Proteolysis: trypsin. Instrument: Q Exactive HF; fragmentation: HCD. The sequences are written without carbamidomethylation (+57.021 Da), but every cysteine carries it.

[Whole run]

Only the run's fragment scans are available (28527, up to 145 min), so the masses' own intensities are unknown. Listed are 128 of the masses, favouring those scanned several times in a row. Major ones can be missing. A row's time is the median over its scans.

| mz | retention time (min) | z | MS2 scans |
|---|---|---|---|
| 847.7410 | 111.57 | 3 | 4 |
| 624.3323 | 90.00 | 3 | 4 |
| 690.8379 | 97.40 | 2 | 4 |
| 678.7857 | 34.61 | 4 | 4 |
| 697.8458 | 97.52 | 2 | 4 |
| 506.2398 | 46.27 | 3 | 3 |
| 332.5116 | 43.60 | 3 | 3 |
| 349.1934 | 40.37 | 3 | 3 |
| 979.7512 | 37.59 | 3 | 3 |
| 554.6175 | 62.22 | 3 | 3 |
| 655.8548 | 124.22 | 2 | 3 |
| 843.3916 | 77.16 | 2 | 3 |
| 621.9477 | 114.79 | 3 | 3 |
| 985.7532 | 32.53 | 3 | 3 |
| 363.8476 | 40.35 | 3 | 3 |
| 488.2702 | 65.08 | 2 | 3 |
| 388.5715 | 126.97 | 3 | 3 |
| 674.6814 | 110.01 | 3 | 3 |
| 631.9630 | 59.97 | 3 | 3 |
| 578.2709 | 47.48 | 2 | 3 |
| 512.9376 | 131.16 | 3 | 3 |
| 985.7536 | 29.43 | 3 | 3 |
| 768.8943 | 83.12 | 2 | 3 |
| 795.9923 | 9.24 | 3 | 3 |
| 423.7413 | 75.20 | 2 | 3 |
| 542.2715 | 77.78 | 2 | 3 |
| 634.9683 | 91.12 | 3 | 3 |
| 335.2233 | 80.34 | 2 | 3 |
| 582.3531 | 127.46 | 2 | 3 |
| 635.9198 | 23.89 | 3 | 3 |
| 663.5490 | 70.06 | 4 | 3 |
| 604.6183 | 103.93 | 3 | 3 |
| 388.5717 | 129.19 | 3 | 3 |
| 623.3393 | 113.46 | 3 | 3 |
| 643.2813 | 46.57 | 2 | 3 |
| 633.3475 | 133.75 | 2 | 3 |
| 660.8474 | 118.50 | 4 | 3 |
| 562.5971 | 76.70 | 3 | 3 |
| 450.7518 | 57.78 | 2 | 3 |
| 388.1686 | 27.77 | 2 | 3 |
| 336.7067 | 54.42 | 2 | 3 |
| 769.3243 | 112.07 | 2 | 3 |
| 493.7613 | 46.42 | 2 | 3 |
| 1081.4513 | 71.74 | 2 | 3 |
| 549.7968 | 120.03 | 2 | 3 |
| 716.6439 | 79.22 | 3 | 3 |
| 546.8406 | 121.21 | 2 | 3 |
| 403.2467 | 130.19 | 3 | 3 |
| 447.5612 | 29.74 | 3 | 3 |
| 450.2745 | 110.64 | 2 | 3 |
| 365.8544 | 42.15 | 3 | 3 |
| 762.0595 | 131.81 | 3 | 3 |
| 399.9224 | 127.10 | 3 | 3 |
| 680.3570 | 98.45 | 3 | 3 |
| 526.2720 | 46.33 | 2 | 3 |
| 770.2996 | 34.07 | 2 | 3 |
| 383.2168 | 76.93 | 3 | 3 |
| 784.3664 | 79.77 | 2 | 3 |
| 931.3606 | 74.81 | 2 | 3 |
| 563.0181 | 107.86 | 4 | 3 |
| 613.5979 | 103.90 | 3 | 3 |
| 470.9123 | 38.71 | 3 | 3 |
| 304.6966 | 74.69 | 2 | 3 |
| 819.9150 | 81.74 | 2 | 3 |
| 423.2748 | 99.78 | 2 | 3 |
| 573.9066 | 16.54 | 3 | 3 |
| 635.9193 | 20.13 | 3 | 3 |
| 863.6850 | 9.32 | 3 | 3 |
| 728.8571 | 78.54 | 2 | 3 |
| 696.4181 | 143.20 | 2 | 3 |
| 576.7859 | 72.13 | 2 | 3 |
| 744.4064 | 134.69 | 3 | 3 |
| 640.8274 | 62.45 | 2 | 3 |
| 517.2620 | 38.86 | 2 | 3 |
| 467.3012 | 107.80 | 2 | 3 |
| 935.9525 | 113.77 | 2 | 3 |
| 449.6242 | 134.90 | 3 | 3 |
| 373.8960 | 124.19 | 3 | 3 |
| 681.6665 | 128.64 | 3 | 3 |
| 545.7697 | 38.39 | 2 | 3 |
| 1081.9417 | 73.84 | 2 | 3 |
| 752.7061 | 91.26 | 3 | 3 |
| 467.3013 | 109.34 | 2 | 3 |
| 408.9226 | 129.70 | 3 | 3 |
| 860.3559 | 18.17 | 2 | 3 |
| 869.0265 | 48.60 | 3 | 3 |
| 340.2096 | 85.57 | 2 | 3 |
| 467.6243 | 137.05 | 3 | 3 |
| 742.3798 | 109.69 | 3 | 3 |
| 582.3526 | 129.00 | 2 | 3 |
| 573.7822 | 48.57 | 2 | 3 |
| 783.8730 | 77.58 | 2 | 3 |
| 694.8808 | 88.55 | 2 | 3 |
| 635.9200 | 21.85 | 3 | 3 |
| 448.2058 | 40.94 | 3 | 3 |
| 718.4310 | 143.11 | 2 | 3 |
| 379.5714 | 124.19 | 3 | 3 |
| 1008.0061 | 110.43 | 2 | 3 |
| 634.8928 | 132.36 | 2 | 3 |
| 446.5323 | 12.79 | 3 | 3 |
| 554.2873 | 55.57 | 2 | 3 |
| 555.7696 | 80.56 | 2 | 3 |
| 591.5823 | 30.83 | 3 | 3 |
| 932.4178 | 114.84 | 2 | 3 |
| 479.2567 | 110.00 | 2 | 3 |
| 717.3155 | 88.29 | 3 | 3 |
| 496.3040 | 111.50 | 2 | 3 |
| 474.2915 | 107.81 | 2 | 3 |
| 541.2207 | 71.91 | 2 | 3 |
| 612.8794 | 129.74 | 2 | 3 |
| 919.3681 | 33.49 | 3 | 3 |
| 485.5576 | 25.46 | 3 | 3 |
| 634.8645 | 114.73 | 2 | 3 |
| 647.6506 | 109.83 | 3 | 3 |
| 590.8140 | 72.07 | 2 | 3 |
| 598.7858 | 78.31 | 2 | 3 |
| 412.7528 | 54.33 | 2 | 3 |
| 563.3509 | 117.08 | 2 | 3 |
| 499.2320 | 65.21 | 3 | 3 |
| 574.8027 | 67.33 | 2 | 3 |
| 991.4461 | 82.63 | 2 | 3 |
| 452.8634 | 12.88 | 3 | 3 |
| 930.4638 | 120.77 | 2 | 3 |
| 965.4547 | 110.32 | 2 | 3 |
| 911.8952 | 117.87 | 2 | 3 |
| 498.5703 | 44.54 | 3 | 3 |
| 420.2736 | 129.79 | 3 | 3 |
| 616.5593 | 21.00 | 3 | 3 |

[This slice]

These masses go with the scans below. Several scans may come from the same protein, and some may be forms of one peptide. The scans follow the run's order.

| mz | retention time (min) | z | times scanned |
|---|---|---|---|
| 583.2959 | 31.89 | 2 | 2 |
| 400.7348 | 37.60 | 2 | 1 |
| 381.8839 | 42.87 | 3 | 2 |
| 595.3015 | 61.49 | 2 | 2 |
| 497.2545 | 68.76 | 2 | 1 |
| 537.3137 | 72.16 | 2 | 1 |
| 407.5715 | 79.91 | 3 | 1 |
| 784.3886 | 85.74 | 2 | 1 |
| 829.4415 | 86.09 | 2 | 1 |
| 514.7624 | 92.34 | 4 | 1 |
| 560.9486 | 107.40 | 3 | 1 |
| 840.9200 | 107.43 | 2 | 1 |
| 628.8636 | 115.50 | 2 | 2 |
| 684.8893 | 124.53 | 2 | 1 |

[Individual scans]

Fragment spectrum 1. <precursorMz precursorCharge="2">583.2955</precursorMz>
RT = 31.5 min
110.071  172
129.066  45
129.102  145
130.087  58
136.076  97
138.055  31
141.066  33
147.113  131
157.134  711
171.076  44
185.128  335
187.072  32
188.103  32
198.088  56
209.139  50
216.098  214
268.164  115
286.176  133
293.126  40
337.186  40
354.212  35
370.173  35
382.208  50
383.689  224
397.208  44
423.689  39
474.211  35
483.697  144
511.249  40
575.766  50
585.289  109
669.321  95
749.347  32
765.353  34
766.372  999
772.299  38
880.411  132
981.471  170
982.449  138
Ions assigned: 147.113 [y1], 397.208 [y3], 511.249 [y4], 669.321 [y6], 766.372 [y7], 383.689 [y7(2+)], 880.411 [y8], 981.471 [y9], 185.128 [b2], 286.176 [b3], 129.102 [y1-H2O], 130.087 [y1-NH3], 749.347 [y7-NH3], 268.164 [b3-H2O], 382.208 [b4-H2O], 157.134 [a2], 188.103 [internal-TN-CO], 198.088 [internal-TN-H2O], 216.098 [internal-TN], 370.173 [internal-TNPG], 136.076 [Imm-Y]
Leading candidate: AITNPGTNSYK - very high, 99%

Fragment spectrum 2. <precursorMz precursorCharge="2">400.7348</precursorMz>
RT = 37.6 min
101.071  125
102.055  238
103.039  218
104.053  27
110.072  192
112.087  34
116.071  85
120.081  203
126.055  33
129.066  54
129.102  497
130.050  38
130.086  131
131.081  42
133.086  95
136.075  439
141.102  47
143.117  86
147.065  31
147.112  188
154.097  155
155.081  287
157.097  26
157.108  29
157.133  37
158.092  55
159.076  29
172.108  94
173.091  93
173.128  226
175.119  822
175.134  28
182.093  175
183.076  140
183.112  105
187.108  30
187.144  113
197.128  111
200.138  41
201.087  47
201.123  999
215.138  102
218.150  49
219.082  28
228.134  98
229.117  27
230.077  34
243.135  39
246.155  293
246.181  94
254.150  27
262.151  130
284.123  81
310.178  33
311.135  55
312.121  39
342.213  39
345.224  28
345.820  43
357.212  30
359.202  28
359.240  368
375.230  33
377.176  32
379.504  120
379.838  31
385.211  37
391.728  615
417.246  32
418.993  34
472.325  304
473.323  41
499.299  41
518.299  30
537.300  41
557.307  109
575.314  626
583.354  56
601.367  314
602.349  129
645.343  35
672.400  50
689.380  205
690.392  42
Ions assigned: 175.119 [y1], 246.155 [y2], 359.240 [y3], 472.325 [y4], 601.367 [y5], 672.400 [y6], 157.108 [y1-H2O], 158.092 [y1-NH3], 342.213 [y3-NH3], 583.354 [y5-H2O], 182.093 [b2-H2O], 183.076 [b2-NH3], 311.135 [b3-H2O], 312.121 [b3-NH3], 537.300 [b5-H2O], 101.071 [a1], 172.108 [a2], 391.728 [prec-H2O(2+)], 102.055 [Imm-E], 112.087 [Imm-R-NH3]
Leading candidate: QAELLAR - very high, 99%

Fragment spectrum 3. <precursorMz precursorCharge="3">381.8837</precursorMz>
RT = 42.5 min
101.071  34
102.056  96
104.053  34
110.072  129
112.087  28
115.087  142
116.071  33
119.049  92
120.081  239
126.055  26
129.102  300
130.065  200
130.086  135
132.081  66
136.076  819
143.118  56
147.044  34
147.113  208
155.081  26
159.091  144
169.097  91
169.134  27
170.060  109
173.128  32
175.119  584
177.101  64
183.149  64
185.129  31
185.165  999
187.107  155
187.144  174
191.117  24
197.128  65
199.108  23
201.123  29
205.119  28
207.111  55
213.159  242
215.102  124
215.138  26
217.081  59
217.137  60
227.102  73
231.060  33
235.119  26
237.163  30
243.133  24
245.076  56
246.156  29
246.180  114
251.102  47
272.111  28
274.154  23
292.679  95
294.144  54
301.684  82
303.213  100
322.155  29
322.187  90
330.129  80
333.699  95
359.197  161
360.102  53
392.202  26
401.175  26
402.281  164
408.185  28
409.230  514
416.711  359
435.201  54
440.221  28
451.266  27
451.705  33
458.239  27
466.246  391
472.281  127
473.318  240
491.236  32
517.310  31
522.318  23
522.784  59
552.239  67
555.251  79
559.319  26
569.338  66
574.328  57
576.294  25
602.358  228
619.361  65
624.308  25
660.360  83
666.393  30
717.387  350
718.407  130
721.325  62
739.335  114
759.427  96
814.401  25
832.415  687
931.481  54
Ions assigned: no assignments
Leading candidate: no confident match

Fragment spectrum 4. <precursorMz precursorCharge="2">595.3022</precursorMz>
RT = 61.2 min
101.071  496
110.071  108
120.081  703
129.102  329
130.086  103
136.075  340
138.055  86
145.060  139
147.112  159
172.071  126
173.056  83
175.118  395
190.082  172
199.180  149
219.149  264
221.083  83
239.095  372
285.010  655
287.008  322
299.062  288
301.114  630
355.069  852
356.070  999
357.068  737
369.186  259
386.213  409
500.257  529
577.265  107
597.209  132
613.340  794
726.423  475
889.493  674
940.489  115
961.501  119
Ions assigned: 175.118 [y1], 386.213 [y3], 500.257 [y4], 613.340 [y5], 726.423 [y6], 889.493 [y7], 173.056 [b2], 301.114 [b3], 577.265 [b5], 369.186 [y3-NH3], 145.060 [a2], 101.071 [Imm-Q], 136.075 [Imm-Y]
Leading candidate: DGQYLLNPNR - very high, 99%

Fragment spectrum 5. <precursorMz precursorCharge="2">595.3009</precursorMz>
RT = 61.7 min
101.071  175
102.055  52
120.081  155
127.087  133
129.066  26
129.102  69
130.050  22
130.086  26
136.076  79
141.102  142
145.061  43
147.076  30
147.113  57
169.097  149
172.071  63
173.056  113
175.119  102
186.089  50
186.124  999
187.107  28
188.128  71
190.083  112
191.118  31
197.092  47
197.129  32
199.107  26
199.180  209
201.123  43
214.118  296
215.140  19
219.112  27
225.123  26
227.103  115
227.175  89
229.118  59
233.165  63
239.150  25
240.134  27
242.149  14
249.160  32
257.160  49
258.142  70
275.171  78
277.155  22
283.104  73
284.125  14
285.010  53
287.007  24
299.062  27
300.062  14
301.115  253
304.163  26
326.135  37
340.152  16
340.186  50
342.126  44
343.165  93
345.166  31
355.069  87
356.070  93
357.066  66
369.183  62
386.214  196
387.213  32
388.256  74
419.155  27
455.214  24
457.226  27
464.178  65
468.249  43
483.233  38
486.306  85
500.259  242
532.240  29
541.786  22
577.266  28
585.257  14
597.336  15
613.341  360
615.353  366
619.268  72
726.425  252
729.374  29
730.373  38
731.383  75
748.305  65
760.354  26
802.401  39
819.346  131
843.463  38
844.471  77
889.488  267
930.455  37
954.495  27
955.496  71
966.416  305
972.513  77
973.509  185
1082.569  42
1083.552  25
The same precursor as scan 4. Recurring here: that scan's b3, b5, y1, y3, y4, y5, y6 and y7.
Ions assigned: 175.119 [y1], 386.214 [y3], 500.259 [y4], 613.341 [y5], 726.425 [y6], 889.488 [y7], 173.056 [b2], 301.115 [b3], 464.178 [b4], 577.266 [b5], 483.233 [y4-NH3], 283.104 [b3-H2O], 145.061 [a2], 101.071 [Imm-Q], 136.076 [Imm-Y]
Leading candidate: DGQYLLNPNR - very high, 99%

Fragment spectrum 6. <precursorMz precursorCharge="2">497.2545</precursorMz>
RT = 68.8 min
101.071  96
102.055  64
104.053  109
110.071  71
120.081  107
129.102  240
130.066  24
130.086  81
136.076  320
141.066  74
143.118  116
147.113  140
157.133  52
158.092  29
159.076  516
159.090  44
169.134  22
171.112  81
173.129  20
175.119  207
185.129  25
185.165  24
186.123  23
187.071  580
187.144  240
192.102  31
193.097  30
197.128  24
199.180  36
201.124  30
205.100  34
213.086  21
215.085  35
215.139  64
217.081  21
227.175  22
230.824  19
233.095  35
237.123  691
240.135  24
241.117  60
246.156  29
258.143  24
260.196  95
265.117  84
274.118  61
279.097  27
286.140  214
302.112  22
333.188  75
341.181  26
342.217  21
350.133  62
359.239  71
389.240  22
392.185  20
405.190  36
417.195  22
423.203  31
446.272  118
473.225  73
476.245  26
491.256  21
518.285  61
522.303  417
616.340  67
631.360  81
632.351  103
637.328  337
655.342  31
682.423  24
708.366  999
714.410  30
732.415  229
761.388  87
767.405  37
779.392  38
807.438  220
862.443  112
Ions assigned: 175.119 [y1], 246.156 [y2], 359.239 [y3], 522.303 [y4], 637.328 [y5], 708.366 [y6], 807.438 [y7], 187.071 [b2], 286.140 [b3], 158.092 [y1-NH3], 342.217 [y3-NH3], 159.076 [a2], 258.143 [a3], 143.118 [internal-AV-CO], 157.133 [internal-LA-CO], 171.112 [internal-AV], 185.129 [internal-LA], 279.097 [internal-DY], 350.133 [internal-ADY], 136.076 [Imm-Y]
Leading candidate: DAVADYLAR - very high, 99%

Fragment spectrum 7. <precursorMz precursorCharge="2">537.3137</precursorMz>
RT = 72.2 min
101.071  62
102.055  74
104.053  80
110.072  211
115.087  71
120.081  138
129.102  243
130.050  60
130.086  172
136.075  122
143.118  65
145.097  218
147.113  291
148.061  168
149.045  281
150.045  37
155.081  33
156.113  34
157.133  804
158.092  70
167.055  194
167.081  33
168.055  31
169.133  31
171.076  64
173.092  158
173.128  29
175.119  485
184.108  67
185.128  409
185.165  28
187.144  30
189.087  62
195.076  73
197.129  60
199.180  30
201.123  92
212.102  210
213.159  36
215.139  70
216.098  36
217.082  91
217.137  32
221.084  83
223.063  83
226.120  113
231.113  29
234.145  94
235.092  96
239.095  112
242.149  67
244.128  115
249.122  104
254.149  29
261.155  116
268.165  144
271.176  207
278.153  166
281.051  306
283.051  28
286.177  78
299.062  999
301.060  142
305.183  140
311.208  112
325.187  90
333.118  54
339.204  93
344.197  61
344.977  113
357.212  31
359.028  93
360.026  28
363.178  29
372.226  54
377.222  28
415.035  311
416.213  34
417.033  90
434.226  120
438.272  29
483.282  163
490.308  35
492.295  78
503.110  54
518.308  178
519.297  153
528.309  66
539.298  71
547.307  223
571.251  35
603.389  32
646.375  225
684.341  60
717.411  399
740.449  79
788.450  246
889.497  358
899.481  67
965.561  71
Ions assigned: 147.113 [y1], 234.145 [y2], 305.183 [y3], 434.226 [y4], 547.307 [y5], 646.375 [y6], 717.411 [y7], 788.450 [y8], 889.497 [y9], 185.128 [b2], 286.177 [b3], 357.212 [b4], 129.102 [y1-H2O], 130.086 [y1-NH3], 416.213 [y4-H2O], 268.165 [b3-H2O], 339.204 [b4-H2O], 157.133 [a2], 528.309 [prec-H2O(2+)], 226.120 [internal-TAA-H2O], 242.149 [internal-AAV], 244.128 [internal-TAA], 102.055 [Imm-E]
Leading candidate: ALTAAVLEASK - very high, 99%

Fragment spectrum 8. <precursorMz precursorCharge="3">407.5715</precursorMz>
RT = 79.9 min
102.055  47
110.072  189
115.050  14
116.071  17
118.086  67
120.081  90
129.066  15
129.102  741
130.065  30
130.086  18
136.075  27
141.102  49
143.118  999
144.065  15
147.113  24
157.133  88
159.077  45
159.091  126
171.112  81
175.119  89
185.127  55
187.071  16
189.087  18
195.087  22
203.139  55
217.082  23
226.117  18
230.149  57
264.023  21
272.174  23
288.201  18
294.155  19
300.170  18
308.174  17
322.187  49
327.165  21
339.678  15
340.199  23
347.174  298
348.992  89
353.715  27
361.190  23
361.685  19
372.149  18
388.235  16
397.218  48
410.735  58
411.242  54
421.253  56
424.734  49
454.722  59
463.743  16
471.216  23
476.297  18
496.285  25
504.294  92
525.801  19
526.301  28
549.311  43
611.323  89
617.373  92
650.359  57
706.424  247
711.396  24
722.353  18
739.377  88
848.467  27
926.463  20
Ions assigned: 203.139 [y2], 340.199 [y3], 397.218 [y4], 496.285 [y5], 706.424 [y7], 353.715 [y7(2+)], 525.801 [y10(2+)], 171.112 [b2], 185.127 [y2-H2O], 322.187 [y3-H2O], 143.118 [a2], 294.155 [internal-VGH], 504.294 [internal-PLVGH], 617.373 [internal-PLVGHL], 110.072 [Imm-H]
Leading candidate: GIDTKPLVGHLA - high, 85%

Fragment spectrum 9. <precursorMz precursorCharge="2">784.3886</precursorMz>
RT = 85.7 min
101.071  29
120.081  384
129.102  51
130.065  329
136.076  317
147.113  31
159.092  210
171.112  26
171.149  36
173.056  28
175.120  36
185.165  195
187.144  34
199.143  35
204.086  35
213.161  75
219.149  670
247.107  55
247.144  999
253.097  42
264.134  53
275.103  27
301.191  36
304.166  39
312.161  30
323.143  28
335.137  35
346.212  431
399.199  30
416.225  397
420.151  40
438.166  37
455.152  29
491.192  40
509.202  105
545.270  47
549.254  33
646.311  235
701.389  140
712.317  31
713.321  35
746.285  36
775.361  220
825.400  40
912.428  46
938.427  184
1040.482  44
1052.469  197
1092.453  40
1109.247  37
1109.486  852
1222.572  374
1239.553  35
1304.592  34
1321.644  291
Ions assigned: 175.120 [y1], 416.225 [y4], 545.270 [y5], 646.311 [y6], 775.361 [y7], 938.427 [y8], 1052.469 [y9], 1109.486 [y10], 1222.572 [y11], 1321.644 [y12], 247.144 [b2], 346.212 [b3], 399.199 [y4-NH3], 1092.453 [y10-NH3], 219.149 [a2], 171.112 [internal-IG], 171.149 [internal-VV-CO], 185.165 [internal-VI-CO], 199.143 [internal-VV], 213.161 [internal-VI], 335.137 [internal-GNY], 120.081 [Imm-F], 136.076 [Imm-Y]
Leading candidate: FVVIGNYETEPSGR - very high, 99%

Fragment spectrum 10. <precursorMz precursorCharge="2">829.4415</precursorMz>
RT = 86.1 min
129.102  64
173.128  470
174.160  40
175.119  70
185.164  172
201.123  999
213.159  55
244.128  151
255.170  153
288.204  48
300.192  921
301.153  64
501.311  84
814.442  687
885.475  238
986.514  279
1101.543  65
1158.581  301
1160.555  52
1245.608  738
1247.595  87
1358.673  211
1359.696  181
Ions assigned: 175.119 [y1], 501.311 [y4], 814.442 [y7], 885.475 [y8], 986.514 [y9], 1101.543 [y10], 1158.581 [y11], 1245.608 [y12], 1358.673 [y13], 201.123 [b2], 300.192 [b3], 173.128 [a2], 185.164 [internal-IV-CO], 213.159 [internal-IV]
Leading candidate: SIVISGDTAPSENLVR - very high, 99%

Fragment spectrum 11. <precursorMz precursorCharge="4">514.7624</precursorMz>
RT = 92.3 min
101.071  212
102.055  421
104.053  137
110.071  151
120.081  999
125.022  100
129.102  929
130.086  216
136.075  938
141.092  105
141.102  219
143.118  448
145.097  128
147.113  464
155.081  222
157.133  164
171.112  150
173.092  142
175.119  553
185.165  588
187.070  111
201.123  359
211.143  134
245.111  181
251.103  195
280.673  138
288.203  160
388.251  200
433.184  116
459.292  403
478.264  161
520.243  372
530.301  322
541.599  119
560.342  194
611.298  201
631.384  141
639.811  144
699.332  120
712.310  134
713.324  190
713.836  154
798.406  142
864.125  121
Ions assigned: 147.113 [y1], 388.251 [y4], 459.292 [y5], 560.342 [y6], 280.673 [y6(2+)], 631.384 [y7], 520.243 [b9(2+)], 713.324 [b13(2+)], 129.102 [y1-H2O], 130.086 [y1-NH3], 611.298 [b11-H2O(2+)], 639.811 [b12-H2O(2+)], 102.055 [Imm-E], 110.071 [Imm-H]
Leading candidate: SDLHSLRDDVTGEATAAGLK - high, 90%

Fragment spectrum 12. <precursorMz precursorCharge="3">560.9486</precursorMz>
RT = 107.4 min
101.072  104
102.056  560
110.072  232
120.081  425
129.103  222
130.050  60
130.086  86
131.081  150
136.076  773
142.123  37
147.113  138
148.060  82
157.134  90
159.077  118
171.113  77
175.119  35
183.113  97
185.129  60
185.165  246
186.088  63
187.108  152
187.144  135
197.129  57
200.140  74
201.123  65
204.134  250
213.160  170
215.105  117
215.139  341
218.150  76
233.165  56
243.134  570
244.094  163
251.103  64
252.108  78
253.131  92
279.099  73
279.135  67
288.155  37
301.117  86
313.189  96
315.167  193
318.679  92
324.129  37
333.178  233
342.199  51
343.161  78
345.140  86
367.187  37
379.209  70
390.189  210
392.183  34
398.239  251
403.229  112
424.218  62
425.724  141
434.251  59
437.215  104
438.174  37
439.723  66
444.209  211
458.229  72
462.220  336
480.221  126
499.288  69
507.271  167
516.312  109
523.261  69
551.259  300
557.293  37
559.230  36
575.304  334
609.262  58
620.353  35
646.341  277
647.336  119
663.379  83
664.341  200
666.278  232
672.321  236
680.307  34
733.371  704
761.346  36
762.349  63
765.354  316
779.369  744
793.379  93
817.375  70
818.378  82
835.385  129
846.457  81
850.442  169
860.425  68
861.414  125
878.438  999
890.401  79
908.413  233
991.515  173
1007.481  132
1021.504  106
Ions assigned: 147.113 [y1], 204.134 [y2], 333.178 [y3], 462.220 [y4], 575.304 [y5], 288.155 [y5(2+)], 646.341 [y6], 733.371 [y7], 367.187 [y7(2+)], 846.457 [y8], 215.139 [b2], 458.229 [b4], 557.293 [b5], 672.321 [b6], 835.385 [b7], 129.103 [y1-H2O], 130.086 [y1-NH3], 187.108 [y2-NH3], 315.167 [y3-H2O], 444.209 [y4-H2O], 991.515 [y9-H2O], 197.129 [b2-H2O], 817.375 [b7-H2O], 187.144 [a2], 343.161 [internal-DQV], 345.140 [internal-TDQ], 392.183 [internal-DYL], 101.072 [Imm-Q], 102.056 [Imm-E], 136.076 [Imm-Y]
Leading candidate: LTDQVDYLSAIEEGK - very high, 99%

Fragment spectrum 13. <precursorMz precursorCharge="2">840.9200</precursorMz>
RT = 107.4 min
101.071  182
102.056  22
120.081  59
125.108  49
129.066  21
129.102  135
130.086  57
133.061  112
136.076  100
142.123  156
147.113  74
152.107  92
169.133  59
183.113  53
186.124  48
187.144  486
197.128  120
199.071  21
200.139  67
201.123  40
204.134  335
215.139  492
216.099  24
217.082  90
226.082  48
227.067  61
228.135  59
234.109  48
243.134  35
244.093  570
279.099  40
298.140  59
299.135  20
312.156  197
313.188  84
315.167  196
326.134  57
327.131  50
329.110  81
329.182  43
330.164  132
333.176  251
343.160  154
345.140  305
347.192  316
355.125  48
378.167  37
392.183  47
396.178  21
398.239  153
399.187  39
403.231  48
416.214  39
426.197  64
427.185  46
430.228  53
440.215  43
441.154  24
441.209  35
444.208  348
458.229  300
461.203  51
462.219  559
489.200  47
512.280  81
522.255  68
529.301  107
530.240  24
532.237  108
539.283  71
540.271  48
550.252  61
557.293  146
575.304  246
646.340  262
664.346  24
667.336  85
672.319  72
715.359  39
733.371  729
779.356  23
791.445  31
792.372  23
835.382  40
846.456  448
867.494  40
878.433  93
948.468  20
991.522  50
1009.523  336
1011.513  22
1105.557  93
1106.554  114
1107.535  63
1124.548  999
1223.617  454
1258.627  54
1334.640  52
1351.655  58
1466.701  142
Same neutral mass as scan 12, in a different charge state and at about the same time. The peaks in common include that scan's y1, y2, y3, y4, y5, y6, y7 and y8.
Ions assigned: 147.113 [y1], 204.134 [y2], 333.176 [y3], 462.219 [y4], 575.304 [y5], 646.340 [y6], 733.371 [y7], 846.456 [y8], 1009.523 [y9], 1124.548 [y10], 1223.617 [y11], 1466.701 [y13], 215.139 [b2], 330.164 [b3], 458.229 [b4], 557.293 [b5], 672.319 [b6], 835.382 [b7], 948.468 [b8], 129.102 [y1-H2O], 130.086 [y1-NH3], 186.124 [y2-H2O], 315.167 [y3-H2O], 444.208 [y4-H2O], 715.359 [y7-H2O], 1334.640 [y12-NH3], 667.336 [y12-H2O(2+)], 197.128 [b2-H2O], 312.156 [b3-H2O], 440.215 [b4-H2O], 539.283 [b5-H2O], 540.271 [b5-NH3], 187.144 [a2], 430.228 [a4], 529.301 [a5], 183.113 [internal-LS-H2O], 199.071 [internal-TD-H2O], 200.139 [internal-QV-CO], 201.123 [internal-LS], 216.099 [internal-DQ-CO], 217.082 [internal-TD], 228.135 [internal-QV], 243.134 [internal-IE], 244.093 [internal-DQ], 279.099 [internal-DY], 327.131 [internal-TDQ-H2O], 343.160 [internal-DQV], 345.140 [internal-TDQ], 378.167 [internal-VDY], 392.183 [internal-DYL], 101.071 [Imm-Q], 102.056 [Imm-E], 136.076 [Imm-Y]
Leading candidate: LTDQVDYLSAIEEGK - very high, 99%

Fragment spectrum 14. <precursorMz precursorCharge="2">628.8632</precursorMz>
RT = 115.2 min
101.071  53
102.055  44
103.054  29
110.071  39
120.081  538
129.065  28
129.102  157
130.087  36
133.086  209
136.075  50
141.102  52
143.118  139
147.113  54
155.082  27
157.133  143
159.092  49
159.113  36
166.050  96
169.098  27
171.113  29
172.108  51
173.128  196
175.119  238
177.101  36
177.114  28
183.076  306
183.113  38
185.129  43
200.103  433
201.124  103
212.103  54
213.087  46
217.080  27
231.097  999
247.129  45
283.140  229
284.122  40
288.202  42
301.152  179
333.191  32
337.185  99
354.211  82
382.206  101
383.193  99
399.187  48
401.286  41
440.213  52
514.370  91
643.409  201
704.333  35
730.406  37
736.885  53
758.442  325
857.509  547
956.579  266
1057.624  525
Ions assigned: 175.119 [y1], 288.202 [y2], 401.286 [y3], 514.370 [y4], 643.409 [y5], 758.442 [y6], 857.509 [y7], 956.579 [y8], 1057.624 [y9], 200.103 [b2], 301.152 [b3], 183.076 [b2-NH3], 283.140 [b3-H2O], 284.122 [b3-NH3], 382.206 [b4-H2O], 383.193 [b4-NH3], 172.108 [a2], 173.128 [internal-TV-CO], 183.113 [internal-TV-H2O], 201.124 [internal-TV], 101.071 [Imm-Q], 102.055 [Imm-E]
Leading candidate: AQTVVDELLIR - very high, 99%

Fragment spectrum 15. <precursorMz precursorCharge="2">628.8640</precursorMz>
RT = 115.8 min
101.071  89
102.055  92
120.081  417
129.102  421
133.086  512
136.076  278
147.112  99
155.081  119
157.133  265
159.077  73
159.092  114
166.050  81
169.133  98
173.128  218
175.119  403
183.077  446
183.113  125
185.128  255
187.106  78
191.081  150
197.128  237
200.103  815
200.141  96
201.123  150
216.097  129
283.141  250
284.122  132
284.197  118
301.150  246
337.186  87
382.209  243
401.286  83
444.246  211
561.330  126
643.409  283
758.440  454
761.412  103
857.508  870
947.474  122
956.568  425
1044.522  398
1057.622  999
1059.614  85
The same precursor as scan 14. Recurring here: scan 14's b3, y1, y3, y5, y6, y7, y8 and y9.
Ions assigned: 175.119 [y1], 401.286 [y3], 643.409 [y5], 758.440 [y6], 857.508 [y7], 956.568 [y8], 1057.622 [y9], 200.103 [b2], 301.150 [b3], 183.077 [b2-NH3], 283.141 [b3-H2O], 284.122 [b3-NH3], 382.209 [b4-H2O], 173.128 [internal-TV-CO], 183.113 [internal-TV-H2O], 201.123 [internal-TV], 101.071 [Imm-Q], 102.055 [Imm-E]
Leading candidate: AQTVVDELLIR - very high, 99%

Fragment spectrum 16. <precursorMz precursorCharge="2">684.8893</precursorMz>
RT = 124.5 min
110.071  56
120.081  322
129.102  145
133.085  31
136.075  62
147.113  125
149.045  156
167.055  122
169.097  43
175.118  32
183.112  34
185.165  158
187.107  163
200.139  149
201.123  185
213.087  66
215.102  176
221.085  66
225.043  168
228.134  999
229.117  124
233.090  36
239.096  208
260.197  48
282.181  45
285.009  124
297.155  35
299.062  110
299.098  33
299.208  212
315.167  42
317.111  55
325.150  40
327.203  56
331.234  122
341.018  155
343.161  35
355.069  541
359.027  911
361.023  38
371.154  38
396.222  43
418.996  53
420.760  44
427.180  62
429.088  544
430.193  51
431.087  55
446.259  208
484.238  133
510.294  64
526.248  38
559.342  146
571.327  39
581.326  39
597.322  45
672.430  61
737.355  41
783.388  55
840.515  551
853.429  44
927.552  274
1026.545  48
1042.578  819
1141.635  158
Ions assigned: 147.113 [y1], 260.197 [y2], 331.234 [y3], 446.259 [y4], 559.342 [y5], 672.430 [y6], 840.515 [y8], 420.760 [y8(2+)], 927.552 [y9], 1042.578 [y10], 1141.635 [y11], 571.327 [y11(2+)], 228.134 [b3], 327.203 [b4], 129.102 [y1-H2O], 200.139 [a3], 299.208 [a4], 282.181 [internal-PAL], 371.154 [internal-DSPA], 510.294 [internal-PALID], 581.326 [internal-PALIDA]
Leading candidate: GGLVDSPALIDALK - very high, 99%

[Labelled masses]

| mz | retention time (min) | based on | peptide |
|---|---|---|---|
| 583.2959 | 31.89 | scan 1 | AITNPGTNSYK |
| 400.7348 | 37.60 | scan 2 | QAELLAR |
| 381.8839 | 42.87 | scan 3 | unlabelled |
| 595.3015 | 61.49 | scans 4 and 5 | DGQYLLNPNR |
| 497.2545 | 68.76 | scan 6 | DAVADYLAR |
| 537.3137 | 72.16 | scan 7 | ALTAAVLEASK |
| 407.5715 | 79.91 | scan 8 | GIDTKPLVGHLA |
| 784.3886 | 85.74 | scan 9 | FVVIGNYETEPSGR |
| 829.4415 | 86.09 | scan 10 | SIVISGDTAPSENLVR |
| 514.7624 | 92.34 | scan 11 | SDLHSLRDDVTGEATAAGLK |
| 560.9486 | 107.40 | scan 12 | LTDQVDYLSAIEEGK |
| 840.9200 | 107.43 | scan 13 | LTDQVDYLSAIEEGK |
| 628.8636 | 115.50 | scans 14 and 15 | AQTVVDELLIR |
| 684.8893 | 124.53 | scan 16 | GGLVDSPALIDALK |